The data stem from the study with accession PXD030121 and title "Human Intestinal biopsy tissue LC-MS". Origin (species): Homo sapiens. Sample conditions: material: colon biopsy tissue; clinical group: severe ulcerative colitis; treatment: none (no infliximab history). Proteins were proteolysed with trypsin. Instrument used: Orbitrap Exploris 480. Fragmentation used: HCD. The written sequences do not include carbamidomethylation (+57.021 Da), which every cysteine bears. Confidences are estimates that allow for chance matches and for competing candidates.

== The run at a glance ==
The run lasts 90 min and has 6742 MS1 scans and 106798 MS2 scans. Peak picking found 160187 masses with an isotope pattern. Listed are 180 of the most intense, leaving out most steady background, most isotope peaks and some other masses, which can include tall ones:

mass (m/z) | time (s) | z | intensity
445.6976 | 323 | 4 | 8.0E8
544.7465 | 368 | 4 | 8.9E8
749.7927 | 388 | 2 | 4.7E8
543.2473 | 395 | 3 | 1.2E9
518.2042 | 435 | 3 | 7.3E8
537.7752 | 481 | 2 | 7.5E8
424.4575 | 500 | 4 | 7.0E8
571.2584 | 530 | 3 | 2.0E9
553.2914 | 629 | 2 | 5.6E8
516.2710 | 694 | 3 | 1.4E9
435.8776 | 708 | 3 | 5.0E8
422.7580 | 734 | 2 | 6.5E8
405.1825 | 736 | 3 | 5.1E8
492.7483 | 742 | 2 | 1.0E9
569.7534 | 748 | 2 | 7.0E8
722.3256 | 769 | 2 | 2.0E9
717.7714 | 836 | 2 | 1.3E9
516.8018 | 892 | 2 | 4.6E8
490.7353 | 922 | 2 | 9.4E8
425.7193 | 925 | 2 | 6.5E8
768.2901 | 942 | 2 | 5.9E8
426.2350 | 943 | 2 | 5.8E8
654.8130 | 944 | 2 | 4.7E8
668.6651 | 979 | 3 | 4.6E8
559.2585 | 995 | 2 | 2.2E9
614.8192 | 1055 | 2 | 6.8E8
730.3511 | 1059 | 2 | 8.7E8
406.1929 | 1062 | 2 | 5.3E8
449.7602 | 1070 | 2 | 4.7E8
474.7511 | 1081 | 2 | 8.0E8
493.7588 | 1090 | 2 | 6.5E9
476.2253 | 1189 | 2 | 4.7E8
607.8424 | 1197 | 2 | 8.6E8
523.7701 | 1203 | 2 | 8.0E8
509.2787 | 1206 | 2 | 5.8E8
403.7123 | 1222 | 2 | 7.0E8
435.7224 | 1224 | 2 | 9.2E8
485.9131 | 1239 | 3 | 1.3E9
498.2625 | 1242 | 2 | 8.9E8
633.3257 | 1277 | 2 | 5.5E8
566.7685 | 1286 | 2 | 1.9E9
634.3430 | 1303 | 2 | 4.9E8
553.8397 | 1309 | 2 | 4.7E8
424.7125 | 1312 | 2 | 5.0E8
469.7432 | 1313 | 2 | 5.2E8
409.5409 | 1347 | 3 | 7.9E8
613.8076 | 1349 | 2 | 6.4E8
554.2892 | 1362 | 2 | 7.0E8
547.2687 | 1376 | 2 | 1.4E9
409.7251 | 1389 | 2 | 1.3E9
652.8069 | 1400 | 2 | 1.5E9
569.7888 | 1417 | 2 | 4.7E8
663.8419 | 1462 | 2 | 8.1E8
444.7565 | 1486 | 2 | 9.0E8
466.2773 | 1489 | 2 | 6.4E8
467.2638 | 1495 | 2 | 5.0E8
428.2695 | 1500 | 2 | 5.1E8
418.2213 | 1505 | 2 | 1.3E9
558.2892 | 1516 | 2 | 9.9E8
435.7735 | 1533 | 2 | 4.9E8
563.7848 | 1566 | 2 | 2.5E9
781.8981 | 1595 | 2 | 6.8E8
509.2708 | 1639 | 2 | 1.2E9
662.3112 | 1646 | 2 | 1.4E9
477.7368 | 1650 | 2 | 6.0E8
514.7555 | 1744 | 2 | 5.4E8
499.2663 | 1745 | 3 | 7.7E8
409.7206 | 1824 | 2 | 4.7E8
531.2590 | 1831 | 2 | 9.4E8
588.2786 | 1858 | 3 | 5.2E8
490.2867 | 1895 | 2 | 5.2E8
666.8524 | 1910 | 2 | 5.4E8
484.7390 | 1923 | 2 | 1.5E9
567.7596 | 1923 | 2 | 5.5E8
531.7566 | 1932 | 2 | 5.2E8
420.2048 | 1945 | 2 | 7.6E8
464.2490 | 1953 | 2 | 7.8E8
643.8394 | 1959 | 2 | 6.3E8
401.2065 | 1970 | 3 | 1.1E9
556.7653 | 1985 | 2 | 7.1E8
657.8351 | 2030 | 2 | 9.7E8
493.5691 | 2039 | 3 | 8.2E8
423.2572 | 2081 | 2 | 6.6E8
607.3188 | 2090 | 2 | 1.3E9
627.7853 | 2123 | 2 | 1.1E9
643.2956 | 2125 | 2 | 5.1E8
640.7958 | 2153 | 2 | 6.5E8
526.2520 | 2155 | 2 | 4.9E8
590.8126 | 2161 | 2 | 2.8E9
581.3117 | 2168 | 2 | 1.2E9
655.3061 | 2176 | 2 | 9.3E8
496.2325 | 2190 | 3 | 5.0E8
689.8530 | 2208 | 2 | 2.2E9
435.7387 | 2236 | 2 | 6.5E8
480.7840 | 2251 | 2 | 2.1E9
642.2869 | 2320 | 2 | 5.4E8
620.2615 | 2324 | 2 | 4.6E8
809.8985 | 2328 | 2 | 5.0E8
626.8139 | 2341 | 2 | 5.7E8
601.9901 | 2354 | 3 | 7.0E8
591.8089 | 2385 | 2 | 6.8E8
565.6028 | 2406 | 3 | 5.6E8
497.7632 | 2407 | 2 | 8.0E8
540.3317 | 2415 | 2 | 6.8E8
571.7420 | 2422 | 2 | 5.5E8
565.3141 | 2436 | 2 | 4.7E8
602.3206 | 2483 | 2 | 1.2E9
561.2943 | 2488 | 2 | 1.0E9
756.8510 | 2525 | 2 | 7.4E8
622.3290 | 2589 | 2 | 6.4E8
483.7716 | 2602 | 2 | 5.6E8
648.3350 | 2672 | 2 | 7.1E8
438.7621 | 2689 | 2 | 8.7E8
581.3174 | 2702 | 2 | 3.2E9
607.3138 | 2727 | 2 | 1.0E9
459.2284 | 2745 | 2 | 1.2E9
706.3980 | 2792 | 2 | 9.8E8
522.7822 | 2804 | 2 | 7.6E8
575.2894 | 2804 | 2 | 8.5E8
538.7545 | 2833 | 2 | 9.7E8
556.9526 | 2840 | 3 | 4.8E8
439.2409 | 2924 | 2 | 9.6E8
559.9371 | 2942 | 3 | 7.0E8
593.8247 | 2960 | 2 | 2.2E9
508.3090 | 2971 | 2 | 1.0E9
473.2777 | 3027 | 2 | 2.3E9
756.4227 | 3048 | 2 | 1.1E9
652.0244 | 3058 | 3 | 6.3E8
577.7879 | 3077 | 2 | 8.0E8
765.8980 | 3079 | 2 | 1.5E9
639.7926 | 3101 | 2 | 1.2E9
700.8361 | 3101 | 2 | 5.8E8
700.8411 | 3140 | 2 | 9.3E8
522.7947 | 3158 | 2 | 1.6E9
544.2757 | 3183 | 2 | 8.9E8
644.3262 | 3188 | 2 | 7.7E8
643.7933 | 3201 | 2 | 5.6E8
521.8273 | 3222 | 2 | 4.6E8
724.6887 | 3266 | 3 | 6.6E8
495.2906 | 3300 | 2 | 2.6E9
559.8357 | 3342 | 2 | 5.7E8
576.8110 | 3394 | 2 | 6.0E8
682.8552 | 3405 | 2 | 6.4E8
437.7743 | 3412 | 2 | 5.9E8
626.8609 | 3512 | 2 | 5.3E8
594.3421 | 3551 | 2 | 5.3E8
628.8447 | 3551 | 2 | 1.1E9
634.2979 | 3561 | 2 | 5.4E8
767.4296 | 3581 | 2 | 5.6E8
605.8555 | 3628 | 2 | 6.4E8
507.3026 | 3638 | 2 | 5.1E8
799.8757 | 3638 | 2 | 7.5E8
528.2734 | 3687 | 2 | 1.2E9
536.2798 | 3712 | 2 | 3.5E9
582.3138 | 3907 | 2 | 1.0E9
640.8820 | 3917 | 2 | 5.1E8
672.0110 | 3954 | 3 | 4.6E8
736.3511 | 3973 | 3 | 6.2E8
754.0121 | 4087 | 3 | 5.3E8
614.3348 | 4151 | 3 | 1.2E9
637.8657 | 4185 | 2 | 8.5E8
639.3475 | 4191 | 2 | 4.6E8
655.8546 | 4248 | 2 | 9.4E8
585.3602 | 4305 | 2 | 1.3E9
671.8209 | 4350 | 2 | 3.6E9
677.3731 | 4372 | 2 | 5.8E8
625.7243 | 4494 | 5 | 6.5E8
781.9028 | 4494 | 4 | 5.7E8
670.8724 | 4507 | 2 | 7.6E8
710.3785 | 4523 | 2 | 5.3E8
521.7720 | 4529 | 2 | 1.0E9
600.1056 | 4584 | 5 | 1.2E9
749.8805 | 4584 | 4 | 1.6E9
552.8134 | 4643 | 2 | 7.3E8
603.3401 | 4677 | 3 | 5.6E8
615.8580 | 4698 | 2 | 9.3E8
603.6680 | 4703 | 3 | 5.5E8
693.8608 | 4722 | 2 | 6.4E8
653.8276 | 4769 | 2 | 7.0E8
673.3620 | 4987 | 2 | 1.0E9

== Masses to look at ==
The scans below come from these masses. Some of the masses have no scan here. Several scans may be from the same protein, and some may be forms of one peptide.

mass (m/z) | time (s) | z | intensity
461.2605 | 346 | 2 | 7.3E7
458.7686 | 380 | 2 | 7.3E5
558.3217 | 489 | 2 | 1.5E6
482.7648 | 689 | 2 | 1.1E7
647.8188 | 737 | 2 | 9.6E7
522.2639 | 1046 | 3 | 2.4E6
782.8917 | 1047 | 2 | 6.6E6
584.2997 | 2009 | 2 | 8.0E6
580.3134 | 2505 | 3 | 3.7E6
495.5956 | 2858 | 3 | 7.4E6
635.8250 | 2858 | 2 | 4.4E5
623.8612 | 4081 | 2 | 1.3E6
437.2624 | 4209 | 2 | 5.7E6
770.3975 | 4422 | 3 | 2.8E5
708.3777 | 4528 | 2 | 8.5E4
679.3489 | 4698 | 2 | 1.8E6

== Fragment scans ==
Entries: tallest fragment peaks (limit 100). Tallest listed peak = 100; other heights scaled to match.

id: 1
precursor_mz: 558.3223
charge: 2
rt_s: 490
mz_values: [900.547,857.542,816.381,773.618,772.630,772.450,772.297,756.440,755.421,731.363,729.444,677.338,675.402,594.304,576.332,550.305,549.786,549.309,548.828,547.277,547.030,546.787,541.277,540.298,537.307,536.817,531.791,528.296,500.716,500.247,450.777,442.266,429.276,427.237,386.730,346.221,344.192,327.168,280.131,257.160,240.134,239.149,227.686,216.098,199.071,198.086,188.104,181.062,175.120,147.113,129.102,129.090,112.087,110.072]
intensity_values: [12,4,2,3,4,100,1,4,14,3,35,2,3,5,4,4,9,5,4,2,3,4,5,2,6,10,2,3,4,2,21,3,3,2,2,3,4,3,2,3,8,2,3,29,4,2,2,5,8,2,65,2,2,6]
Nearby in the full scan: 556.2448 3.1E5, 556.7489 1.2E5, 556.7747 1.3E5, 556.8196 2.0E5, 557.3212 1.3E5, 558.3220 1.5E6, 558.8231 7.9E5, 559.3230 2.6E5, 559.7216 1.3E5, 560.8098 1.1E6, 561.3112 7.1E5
Candidates, best first:
#1 SQKPVMVK[+43.0058]R (prob. 0.90)
Annotated peaks:
175.120	y1
346.221	y2
576.332	y4
675.402	y5
772.450	y6
386.730	y6++
900.547	y7
450.777	y7++
216.098	b2
344.192	b3
755.421	y6-NH3
442.266	y7-NH3++
198.086	b2-H2O
199.071	b2-NH3
327.168	b3-NH3
188.104	a2
257.160	int. QK
427.237	int. PVMV
112.087	immonium R-NH3

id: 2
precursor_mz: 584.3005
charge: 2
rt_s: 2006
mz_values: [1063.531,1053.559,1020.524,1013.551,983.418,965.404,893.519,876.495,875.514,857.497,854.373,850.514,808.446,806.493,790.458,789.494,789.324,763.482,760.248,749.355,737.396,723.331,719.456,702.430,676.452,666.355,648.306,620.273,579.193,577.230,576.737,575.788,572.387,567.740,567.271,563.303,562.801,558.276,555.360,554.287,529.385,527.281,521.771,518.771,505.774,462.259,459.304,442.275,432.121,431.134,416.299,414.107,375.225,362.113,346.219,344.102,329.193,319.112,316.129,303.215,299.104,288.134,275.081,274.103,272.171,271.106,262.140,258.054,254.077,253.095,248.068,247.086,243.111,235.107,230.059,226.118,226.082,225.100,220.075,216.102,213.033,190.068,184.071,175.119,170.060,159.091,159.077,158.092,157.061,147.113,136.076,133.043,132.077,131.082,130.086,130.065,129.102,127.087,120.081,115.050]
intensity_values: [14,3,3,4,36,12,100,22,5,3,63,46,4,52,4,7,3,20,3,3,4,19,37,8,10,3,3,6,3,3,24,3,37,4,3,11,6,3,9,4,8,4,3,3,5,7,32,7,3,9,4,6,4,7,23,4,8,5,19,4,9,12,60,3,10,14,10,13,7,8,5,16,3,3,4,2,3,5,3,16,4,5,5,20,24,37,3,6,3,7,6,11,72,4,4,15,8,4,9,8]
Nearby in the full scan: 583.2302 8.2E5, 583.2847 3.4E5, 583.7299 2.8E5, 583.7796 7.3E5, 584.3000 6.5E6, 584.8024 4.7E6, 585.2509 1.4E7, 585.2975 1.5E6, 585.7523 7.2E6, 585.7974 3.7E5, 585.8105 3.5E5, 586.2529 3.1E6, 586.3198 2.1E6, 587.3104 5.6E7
Candidates, best first:
#1 NCSSFLIK[+43.0058]R (prob. 0.90)
Annotated peaks:
175.119	y1
346.219	y2
459.304	y3
572.387	y4
719.456	y5
806.493	y6
893.519	y7
1053.559	y8
527.281	y8++
275.081	b2
362.113	b3
158.092	y1-NH3
329.193	y2-NH3
442.275	y3-NH3
555.360	y4-NH3
702.430	y5-NH3
875.514	y7-H2O
876.495	y7-NH3
258.054	b2-NH3
344.102	b3-H2O
431.134	b4-H2O
432.121	b4-NH3
579.193	b5-NH3
247.086	a2
575.788	precursor-NH3++
220.075	int. CS-CO
230.059	int. CS-H2O
235.107	int. SF
248.068	int. CS
120.081	immonium F
133.043	immonium C(cam)

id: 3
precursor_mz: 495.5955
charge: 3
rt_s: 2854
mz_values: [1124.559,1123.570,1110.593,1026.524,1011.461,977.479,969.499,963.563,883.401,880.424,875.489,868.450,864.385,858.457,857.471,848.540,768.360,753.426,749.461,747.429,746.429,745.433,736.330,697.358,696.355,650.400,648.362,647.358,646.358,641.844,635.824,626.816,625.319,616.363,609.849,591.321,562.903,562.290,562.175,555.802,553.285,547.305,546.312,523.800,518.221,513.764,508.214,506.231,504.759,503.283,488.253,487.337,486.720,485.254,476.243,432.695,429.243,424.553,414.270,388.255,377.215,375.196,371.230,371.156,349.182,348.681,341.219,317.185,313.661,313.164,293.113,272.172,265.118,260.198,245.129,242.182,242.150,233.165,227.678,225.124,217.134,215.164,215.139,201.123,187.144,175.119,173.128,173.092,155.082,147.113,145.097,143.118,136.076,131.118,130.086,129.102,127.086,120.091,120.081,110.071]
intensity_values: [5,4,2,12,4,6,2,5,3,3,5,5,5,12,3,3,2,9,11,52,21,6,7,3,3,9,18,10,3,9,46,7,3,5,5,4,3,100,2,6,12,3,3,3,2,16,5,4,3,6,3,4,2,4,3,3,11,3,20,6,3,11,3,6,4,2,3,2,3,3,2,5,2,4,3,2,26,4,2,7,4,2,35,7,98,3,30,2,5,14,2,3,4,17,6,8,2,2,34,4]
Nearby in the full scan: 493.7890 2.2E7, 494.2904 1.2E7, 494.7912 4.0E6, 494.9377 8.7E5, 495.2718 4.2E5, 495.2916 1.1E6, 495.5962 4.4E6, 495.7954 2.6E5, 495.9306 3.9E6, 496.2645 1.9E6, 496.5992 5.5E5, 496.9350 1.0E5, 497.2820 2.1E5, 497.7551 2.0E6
Candidates, best first:
#1 TLFPGTDHIDQLK (prob. 0.99)
Annotated peaks:
147.113	y1
260.198	y2
388.255	y3
503.283	y4
616.363	y5
753.426	y6
377.215	y6++
868.450	y7
969.499	y8
485.254	y8++
1026.524	y9
513.764	y9++
1123.570	y10
562.290	y10++
375.196	y10+++
635.824	y11++
215.139	b2
129.102	y1-H2O
130.086	y1-NH3
371.230	y3-NH3
476.243	y8-H2O++
504.759	y9-H2O++
553.285	y10-H2O++
626.816	y11-H2O++
187.144	a2
127.086	int. PG-CO
155.082	int. PG
217.134	int. FP-CO
242.150	int. QL
245.129	int. FP
371.156	int. PGTD
508.214	int. PGTDH
110.071	immonium H
120.081	immonium F

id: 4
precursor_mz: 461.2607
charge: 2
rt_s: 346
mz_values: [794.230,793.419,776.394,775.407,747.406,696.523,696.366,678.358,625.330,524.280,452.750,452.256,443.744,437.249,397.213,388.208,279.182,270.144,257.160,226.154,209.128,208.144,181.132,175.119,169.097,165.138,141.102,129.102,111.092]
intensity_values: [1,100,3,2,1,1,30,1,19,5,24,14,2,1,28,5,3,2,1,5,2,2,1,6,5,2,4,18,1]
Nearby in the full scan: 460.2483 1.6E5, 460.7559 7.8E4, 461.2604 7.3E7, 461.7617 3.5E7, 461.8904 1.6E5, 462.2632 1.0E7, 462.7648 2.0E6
Candidates, best first:
#1 KPATSYVR (prob. 0.99)
Annotated peaks:
175.119	y1
437.249	y3
524.280	y4
625.330	y5
696.366	y6
793.419	y7
397.213	y7++
226.154	b2
747.406	b7
257.160	y2-NH3
678.358	y6-H2O
775.407	y7-H2O
776.394	y7-NH3
388.208	y7-H2O++
208.144	b2-H2O
209.128	b2-NH3
279.182	b3-H2O
452.256	precursor-H2O++
452.750	precursor-NH3++
141.102	int. PA-CO
169.097	int. PA
270.144	int. PAT

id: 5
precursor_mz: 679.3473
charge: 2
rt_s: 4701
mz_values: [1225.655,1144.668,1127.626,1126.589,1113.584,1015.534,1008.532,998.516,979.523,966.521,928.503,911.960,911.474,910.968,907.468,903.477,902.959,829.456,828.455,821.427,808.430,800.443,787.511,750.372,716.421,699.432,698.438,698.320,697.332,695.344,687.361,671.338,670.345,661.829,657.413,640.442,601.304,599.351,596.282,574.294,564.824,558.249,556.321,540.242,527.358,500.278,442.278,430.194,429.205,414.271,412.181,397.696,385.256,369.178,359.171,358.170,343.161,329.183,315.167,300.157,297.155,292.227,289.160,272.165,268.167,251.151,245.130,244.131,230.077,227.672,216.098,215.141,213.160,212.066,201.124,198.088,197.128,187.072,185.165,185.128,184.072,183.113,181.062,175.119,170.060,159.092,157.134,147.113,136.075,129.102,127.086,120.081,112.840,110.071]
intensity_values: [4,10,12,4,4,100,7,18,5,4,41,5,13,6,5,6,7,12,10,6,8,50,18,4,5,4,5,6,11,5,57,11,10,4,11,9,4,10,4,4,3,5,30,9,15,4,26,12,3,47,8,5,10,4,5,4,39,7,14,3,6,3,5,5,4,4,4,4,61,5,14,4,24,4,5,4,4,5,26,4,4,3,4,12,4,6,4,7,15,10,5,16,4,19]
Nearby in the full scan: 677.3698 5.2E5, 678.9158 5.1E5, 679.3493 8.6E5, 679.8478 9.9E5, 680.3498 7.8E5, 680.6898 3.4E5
Candidates, best first:
#1 [+43.0058]-DALSQLMNGPIR (prob. 0.85)
Annotated peaks:
175.119	y1
385.256	y3
442.278	y4
556.321	y5
687.361	y6
800.443	y7
928.503	y8
1015.534	y9
230.077	b2
343.161	b3
430.194	b4
558.249	b5
671.338	b6
911.474	y8-NH3
998.516	y9-NH3
212.066	b2-H2O
412.181	b4-H2O
540.242	b5-H2O
315.167	a3
670.345	precursor-H2O++
157.134	int. AL-CO
183.113	int. LS-H2O
185.128	int. AL
198.088	int. SQ-H2O
201.124	int. LS
216.098	int. SQ
245.130	int. LM
268.167	int. GPI
329.183	int. LSQ

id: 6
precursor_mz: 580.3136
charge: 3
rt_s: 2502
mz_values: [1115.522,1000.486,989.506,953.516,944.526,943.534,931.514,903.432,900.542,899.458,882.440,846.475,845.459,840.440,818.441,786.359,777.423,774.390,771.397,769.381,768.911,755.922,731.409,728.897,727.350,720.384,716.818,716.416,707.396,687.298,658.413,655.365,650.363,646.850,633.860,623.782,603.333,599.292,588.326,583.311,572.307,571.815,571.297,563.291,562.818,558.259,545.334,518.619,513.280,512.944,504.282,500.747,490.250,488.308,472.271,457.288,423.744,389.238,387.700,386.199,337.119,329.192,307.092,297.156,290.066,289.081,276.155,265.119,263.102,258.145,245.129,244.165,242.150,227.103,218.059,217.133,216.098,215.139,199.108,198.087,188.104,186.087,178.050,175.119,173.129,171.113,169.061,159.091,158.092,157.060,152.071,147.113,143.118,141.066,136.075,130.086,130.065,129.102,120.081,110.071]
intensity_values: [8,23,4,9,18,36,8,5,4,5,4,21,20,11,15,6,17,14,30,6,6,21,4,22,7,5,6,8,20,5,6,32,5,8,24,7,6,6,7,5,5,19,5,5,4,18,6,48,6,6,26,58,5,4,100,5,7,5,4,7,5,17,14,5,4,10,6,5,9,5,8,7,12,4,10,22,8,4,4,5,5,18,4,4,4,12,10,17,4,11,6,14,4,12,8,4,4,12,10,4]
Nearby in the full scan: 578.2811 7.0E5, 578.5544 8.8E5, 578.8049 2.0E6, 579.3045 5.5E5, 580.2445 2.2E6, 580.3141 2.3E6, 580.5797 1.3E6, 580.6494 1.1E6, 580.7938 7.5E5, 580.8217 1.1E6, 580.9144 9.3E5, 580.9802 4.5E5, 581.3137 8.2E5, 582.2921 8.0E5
Candidates, best first:
#1 ANPFGGASHAK[+43.0058]GIVLEK (prob. 0.85)
Annotated peaks:
147.113	y1
276.155	y2
389.238	y3
488.308	y4
658.413	y6
900.542	y8
562.818	y10++
655.365	y13++
728.897	y14++
777.423	y15++
518.619	y15+++
186.087	b2
129.102	y1-H2O
130.086	y1-NH3
258.145	y2-H2O
646.850	y13-NH3++
720.384	y14-NH3++
768.911	y15-NH3++
169.061	b2-NH3
158.092	a2
110.071	immonium H
120.081	immonium F

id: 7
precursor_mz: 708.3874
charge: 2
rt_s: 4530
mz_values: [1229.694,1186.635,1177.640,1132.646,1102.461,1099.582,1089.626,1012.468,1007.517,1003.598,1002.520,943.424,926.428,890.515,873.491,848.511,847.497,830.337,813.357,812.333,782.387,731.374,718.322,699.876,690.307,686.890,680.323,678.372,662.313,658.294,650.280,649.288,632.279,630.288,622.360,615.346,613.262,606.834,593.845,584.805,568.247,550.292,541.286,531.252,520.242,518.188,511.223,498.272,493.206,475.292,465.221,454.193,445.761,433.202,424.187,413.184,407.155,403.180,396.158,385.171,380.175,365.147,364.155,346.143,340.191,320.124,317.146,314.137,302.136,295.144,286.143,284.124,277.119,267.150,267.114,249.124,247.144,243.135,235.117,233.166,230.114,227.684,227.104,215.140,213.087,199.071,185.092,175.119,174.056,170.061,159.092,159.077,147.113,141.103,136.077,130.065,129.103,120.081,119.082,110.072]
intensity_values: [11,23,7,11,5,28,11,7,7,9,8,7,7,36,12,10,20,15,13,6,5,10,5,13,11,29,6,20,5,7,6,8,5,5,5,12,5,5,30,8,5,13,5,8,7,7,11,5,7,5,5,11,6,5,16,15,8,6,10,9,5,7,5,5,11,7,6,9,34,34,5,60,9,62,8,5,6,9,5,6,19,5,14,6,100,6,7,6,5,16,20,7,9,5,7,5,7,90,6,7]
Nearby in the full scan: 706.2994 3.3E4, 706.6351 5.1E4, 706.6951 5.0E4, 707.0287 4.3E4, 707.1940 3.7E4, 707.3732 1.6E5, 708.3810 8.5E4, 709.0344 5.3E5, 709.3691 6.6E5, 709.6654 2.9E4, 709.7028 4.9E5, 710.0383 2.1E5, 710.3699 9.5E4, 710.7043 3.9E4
Candidates, best first:
#1 WPELPK[+43.0058]FSQLK (prob. 0.75)
Annotated peaks:
147.113	y1
475.292	y4
622.360	y5
890.515	y7
445.761	y7++
1003.598	y8
1132.646	y9
1229.694	y10
615.346	y10++
413.184	b3
129.103	y1-H2O
873.491	y7-NH3
606.834	y10-NH3++
699.876	precursor-NH3++
340.191	int. PEL
120.081	immonium F
159.092	immonium W

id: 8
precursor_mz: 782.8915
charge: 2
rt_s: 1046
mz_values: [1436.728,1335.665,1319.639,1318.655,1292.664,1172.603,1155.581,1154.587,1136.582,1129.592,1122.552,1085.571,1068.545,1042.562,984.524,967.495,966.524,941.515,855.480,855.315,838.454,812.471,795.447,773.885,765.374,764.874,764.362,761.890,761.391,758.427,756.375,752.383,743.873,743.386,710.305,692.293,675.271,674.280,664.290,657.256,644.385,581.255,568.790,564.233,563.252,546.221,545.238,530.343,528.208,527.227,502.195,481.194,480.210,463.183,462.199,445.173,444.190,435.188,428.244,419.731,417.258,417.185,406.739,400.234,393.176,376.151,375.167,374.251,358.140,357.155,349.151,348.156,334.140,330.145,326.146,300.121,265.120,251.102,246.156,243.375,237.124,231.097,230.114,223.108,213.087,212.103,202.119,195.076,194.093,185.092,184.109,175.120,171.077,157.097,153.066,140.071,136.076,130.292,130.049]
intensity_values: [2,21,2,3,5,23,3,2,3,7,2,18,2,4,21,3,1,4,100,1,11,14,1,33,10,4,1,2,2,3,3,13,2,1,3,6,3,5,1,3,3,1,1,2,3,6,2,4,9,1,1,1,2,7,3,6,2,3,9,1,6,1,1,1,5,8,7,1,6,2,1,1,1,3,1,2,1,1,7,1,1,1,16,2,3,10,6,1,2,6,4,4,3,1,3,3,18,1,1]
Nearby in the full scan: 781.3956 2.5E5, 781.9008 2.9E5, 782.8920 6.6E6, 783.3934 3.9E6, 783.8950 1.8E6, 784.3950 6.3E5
Candidates, best first:
#1 QTYSTEPNNLK[+43.0058]AR (prob. 0.90)
Annotated peaks:
175.120	y1
246.156	y2
417.258	y3
530.343	y4
644.385	y5
758.427	y6
855.480	y7
428.244	y7++
984.524	y8
1085.571	y9
1172.603	y10
1335.665	y11
1436.728	y12
230.114	b2
393.176	b3
480.210	b4
581.255	b5
710.305	b6
400.234	y3-NH3
838.454	y7-NH3
419.731	y7-NH3++
967.495	y8-NH3
1068.545	y9-NH3
1154.587	y10-H2O
1155.581	y10-NH3
212.103	b2-H2O
213.087	b2-NH3
375.167	b3-H2O
376.151	b3-NH3
462.199	b4-H2O
463.183	b4-NH3
563.252	b5-H2O
564.233	b5-NH3
692.293	b6-H2O
202.119	a2
773.885	precursor-H2O++
223.108	int. YS-CO
231.097	int. TE
237.124	int. TY-CO
251.102	int. YS
265.120	int. TY
326.146	int. PNN
481.194	int. YSTE
136.076	immonium Y

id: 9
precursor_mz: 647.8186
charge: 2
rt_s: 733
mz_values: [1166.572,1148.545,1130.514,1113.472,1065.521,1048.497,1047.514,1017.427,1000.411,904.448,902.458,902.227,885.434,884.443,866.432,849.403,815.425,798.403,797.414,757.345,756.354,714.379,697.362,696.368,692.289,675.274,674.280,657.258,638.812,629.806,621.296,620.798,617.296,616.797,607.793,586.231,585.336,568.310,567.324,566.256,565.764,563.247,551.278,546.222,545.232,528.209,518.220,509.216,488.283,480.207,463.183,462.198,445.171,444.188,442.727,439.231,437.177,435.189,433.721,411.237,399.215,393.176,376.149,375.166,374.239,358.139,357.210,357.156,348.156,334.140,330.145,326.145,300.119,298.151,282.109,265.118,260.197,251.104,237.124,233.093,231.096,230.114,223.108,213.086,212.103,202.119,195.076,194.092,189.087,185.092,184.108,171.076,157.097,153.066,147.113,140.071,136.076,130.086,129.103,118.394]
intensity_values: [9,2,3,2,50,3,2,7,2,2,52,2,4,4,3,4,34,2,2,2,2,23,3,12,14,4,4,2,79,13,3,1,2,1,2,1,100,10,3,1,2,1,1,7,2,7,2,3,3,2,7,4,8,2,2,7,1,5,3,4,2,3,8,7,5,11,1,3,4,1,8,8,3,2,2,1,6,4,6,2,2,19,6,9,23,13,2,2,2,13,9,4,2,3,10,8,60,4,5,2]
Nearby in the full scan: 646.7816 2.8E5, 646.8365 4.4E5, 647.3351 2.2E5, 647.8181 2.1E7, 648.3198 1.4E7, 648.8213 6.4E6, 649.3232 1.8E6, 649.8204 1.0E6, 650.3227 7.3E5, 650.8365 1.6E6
Against scan 8, this peptide measures about 270.15 Da lighter. Shared peaks include scan 8's b2, b3 and b4. Moved by the same mass: that scan's y3 to 147.113 (y1 here), y4 to 260.197 (y2 here), y5 to 374.239 (y3 here), y6 to 488.283 (y4 here), y7 to 585.336 (y5 here).
Candidates, best first:
#1 QTYSTEPNNLK (prob. 0.99)
Annotated peaks:
147.113	y1
260.197	y2
374.239	y3
488.283	y4
585.336	y5
714.379	y6
815.425	y7
902.458	y8
1065.521	y9
1166.572	y10
230.114	b2
393.176	b3
480.207	b4
129.103	y1-H2O
130.086	y1-NH3
357.210	y3-NH3
568.310	y5-NH3
696.368	y6-H2O
797.414	y7-H2O
798.403	y7-NH3
399.215	y7-H2O++
884.443	y8-H2O
885.434	y8-NH3
442.727	y8-H2O++
1047.514	y9-H2O
1048.497	y9-NH3
212.103	b2-H2O
213.086	b2-NH3
375.166	b3-H2O
376.149	b3-NH3
462.198	b4-H2O
463.183	b4-NH3
563.247	b5-H2O
692.289	b6-H2O
1017.427	b9-H2O
1130.514	b10-H2O
202.119	a2
638.812	precursor-H2O++
171.076	int. ST-H2O
189.087	int. ST
223.108	int. YS-CO
231.096	int. TE
233.093	int. YS-H2O
237.124	int. TY-CO
251.104	int. YS
265.118	int. TY
326.145	int. PNN
439.231	int. PNNL
136.076	immonium Y

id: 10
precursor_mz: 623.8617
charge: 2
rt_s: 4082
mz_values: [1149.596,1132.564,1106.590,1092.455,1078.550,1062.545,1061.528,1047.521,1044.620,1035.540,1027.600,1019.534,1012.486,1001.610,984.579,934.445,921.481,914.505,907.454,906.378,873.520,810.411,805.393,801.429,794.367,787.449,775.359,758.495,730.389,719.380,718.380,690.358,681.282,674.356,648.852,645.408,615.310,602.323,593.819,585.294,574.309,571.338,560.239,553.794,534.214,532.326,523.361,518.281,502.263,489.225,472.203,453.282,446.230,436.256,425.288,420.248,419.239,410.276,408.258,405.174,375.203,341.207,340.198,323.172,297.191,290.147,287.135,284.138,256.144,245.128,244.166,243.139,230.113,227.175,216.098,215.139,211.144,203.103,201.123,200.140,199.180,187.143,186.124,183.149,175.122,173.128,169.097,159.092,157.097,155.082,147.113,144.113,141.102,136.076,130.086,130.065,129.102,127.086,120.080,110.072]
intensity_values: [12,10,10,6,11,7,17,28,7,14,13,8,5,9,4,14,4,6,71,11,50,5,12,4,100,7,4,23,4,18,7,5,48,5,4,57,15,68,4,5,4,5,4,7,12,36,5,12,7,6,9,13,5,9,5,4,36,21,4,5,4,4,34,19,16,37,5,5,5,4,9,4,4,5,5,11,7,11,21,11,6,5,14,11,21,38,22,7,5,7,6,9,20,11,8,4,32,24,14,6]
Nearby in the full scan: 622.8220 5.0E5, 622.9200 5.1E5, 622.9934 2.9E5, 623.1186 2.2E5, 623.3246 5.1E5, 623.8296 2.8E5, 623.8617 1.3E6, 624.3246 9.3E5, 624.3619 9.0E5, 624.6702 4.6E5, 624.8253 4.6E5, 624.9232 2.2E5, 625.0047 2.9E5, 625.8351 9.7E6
Candidates, best first:
#1 TTK[+43.0058]DIILPFR (prob. 0.90)
Annotated peaks:
175.122	y1
419.239	y3
532.326	y4
645.408	y5
758.495	y6
873.520	y7
1044.620	y8
203.103	b2
489.225	b4
602.323	b5
1027.600	y8-NH3
472.203	b4-NH3
585.294	b5-NH3
120.080	immonium F

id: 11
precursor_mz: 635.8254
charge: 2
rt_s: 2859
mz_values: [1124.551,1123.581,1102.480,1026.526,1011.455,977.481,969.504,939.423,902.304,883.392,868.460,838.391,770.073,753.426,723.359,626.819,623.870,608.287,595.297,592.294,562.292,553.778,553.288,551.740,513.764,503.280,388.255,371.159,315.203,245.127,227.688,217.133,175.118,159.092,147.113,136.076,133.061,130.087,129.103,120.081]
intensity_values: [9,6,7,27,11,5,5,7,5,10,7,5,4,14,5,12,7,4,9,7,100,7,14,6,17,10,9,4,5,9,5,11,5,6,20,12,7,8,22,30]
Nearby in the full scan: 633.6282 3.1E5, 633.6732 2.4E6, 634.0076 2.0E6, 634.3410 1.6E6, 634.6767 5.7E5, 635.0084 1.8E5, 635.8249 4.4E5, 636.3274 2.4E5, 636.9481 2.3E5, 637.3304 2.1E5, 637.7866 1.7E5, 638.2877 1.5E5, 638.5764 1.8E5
Against scan 3, this peptide measures about 214.13 Da lighter. The two peak together, so the shorter may have broken off the longer in the ion source. The peaks in common include that scan's y4, y6, y7, y8, y9, y9++, y10 and y10++.
Candidates, best first:
#1 FPGTDHIDQLK (prob. 0.99)
Annotated peaks:
147.113	y1
388.255	y3
503.280	y4
753.426	y6
868.460	y7
969.504	y8
1026.526	y9
513.764	y9++
1123.581	y10
562.292	y10++
245.127	b2
883.392	b8
1011.455	b9
1124.551	b10
129.103	y1-H2O
130.087	y1-NH3
553.288	y10-H2O++
553.778	b10-H2O++
217.133	a2
626.819	precursor-H2O++
371.159	int. PGTD
120.081	immonium F

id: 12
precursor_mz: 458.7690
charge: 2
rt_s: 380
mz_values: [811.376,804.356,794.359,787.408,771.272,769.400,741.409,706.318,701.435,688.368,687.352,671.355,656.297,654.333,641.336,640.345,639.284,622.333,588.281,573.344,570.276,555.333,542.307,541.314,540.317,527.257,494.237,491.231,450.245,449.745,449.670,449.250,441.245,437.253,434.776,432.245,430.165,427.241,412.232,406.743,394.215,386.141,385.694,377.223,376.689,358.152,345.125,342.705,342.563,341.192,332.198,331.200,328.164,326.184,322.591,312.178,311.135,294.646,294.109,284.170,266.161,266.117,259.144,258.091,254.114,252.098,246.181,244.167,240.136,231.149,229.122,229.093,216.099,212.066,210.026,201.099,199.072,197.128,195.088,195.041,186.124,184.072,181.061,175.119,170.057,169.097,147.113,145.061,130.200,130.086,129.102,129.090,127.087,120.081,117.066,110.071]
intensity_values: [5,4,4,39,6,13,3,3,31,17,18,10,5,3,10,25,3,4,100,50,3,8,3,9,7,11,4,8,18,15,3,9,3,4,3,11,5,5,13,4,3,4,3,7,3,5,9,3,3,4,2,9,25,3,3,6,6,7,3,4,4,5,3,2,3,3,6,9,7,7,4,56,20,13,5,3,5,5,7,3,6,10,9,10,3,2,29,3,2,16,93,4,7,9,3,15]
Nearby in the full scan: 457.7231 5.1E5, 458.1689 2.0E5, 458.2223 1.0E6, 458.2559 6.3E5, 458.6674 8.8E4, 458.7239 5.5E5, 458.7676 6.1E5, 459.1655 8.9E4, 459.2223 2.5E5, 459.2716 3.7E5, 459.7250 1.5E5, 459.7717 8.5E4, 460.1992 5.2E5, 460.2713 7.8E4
Compared with scan 1, the neutral mass is about 199.11 Da lighter. The peaks in common include scan 1's b2. Moved by the same mass: that scan's y2 to 147.113 (y1 here), y4 to 377.223 (y3 here), y6 to 573.344 (y5 here), y7 to 701.435 (y6 here).
Candidates, best first:
#1 SQKPVMVK (prob. 0.99)
Annotated peaks:
147.113	y1
246.181	y2
377.223	y3
573.344	y5
701.435	y6
216.099	b2
441.245	b4
540.317	b5
671.355	b6
129.102	y1-H2O
130.086	y1-NH3
342.705	y6-NH3++
406.743	y7-NH3++
199.072	b2-NH3
326.184	b3-H2O
654.333	b6-NH3
Probably co-isolated: KFLDAGHK [z=2] - y2 284.170, y3 341.192, y4 412.232, y5 527.257, y6 640.345, b7 769.400, y7 787.408

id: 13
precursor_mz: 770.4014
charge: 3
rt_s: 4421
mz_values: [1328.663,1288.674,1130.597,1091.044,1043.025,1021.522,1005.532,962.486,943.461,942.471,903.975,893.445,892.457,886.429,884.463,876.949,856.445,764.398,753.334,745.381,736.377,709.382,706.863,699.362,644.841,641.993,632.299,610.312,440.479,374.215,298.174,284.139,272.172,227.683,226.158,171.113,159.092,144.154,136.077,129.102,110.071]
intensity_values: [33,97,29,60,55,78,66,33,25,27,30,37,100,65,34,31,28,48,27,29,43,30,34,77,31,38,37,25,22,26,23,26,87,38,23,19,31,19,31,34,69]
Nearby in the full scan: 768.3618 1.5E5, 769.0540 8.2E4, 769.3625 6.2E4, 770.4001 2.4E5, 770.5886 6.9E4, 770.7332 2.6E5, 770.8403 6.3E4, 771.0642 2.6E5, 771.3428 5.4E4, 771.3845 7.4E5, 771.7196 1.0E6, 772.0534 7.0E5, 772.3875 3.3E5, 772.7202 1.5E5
Candidates, best first:
#1 KPSLLGGACHPWLFIEEAAGR (prob. 0.99)
Annotated peaks:
374.215	y4
632.299	y6
745.381	y7
892.457	y8
1005.532	y9
1288.674	y11
644.841	y11++
942.471	y17++
1091.044	y20++
226.158	b2
884.463	b9
1021.522	b10
709.382	b13++
903.975	b16++
764.398	precursor-H2O+++
171.113	int. LG
284.139	int. PW
298.174	int. PSL
110.071	immonium H
159.092	immonium W

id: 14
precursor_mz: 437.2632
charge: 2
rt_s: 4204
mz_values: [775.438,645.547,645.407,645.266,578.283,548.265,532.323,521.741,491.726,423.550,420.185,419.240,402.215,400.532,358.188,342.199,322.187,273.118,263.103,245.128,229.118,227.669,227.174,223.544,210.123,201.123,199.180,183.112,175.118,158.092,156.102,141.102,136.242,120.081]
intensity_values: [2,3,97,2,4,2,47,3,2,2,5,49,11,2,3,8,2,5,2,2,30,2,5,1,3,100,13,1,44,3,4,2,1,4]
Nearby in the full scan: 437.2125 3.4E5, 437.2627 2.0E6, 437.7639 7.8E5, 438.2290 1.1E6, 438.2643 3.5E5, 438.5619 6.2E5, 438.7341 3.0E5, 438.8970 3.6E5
Against scan 10, the neutral mass is about 373.20 Da lighter. The peaks in common include scan 10's y1, y3, y4 and y5.
Candidates, best first:
#1 DIILPFR (prob. 0.99)
Annotated peaks:
175.118	y1
322.187	y2
419.240	y3
532.323	y4
645.407	y5
229.118	b2
342.199	b3
158.092	y1-NH3
402.215	y3-NH3
201.123	a2
199.180	int. II-CO
227.174	int. II
245.128	int. PF
120.081	immonium F

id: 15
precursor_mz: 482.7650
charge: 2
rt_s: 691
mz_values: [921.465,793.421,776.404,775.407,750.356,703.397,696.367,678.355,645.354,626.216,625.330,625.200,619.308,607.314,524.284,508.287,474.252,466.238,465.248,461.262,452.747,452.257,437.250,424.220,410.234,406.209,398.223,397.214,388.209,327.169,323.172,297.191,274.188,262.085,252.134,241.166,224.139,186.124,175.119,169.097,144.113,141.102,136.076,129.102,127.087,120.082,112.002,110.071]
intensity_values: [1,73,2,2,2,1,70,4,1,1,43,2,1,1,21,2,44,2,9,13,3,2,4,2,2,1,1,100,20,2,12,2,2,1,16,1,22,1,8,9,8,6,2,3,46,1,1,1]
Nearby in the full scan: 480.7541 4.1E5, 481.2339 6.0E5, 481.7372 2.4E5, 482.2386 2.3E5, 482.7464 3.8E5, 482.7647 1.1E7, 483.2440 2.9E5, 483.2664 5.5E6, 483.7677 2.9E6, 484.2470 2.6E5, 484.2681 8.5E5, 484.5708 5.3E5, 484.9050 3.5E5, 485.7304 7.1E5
Compared with scan 4, this peptide measures about 43.01 Da heavier. Shared peaks include scan 4's y1, y3, y4, y5, y6, y7 and y7++.
Candidates, best first:
#1 K[+43.0058]PATSYVR (prob. 0.70)
#2 [+43.0058]-KPATSYVR (prob. 0.20)
The site of the modification is ambiguous.
Annotated peaks, assuming the first:
175.119	y1
274.188	y2
437.250	y3
524.284	y4
625.330	y5
696.367	y6
793.421	y7
397.214	y7++
678.355	y6-H2O
775.407	y7-H2O
388.209	y7-H2O++
252.134	b2-NH3
323.172	b3-NH3
424.220	b4-NH3
144.113	a1
241.166	a2
474.252	precursor-NH3++
141.102	int. PA-CO
169.097	int. PA
619.308	int. PATSYV
136.076	immonium Y

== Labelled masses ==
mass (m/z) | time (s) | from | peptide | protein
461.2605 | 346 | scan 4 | KPATSYVR | RPL28
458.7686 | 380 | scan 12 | SQKPVMVK | RPL28
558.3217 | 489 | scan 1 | SQKPVMVK[+43.0058]R | RPL28
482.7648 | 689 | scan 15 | K[+43.0058]PATSYVR (site uncertain) | RPL28
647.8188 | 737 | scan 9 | QTYSTEPNNLK | RPL28
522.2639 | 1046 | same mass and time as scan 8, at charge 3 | QTYSTEPNNLK[+43.0058]AR | RPL28
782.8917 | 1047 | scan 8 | QTYSTEPNNLK[+43.0058]AR | RPL28
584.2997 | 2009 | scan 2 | NCSSFLIK[+43.0058]R | RPL28
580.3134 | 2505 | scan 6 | ANPFGGASHAK[+43.0058]GIVLEK | RPS23
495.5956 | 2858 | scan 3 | TLFPGTDHIDQLK | MAPK14
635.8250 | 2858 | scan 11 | FPGTDHIDQLK | MAPK14
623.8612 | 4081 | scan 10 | TTK[+43.0058]DIILPFR | AP2M1
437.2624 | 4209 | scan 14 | DIILPFR | AP2M1
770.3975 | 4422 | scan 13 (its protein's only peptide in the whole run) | KPSLLGGACHPWLFIEEAAGR | SGSM3 (rests on one peptide)
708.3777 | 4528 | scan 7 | WPELPK[+43.0058]FSQLK (uncertain) | SCPEP1, if the peptide is right
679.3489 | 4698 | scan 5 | [+43.0058]-DALSQLMNGPIR | SCPEP1

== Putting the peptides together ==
- Scans 1, 2, 4, 8, 9, 12 and 15: 6 peptides of Large ribosomal subunit protein eL28 (RPL28, P46779). These scans cover residues 12-20, 23-35, 72-79 and 120-128 of its 137 residues.
- Scans 3 and 11: 2 peptides of Mitogen-activated protein kinase 14 (MAPK14, Q16539). These scans cover residues 221-233 of its 360 residues.
- Scans 10 and 14: 2 peptides of AP-2 complex subunit mu (AP2M1, Q96CW1). These scans cover residues 279-288 of its 435 residues.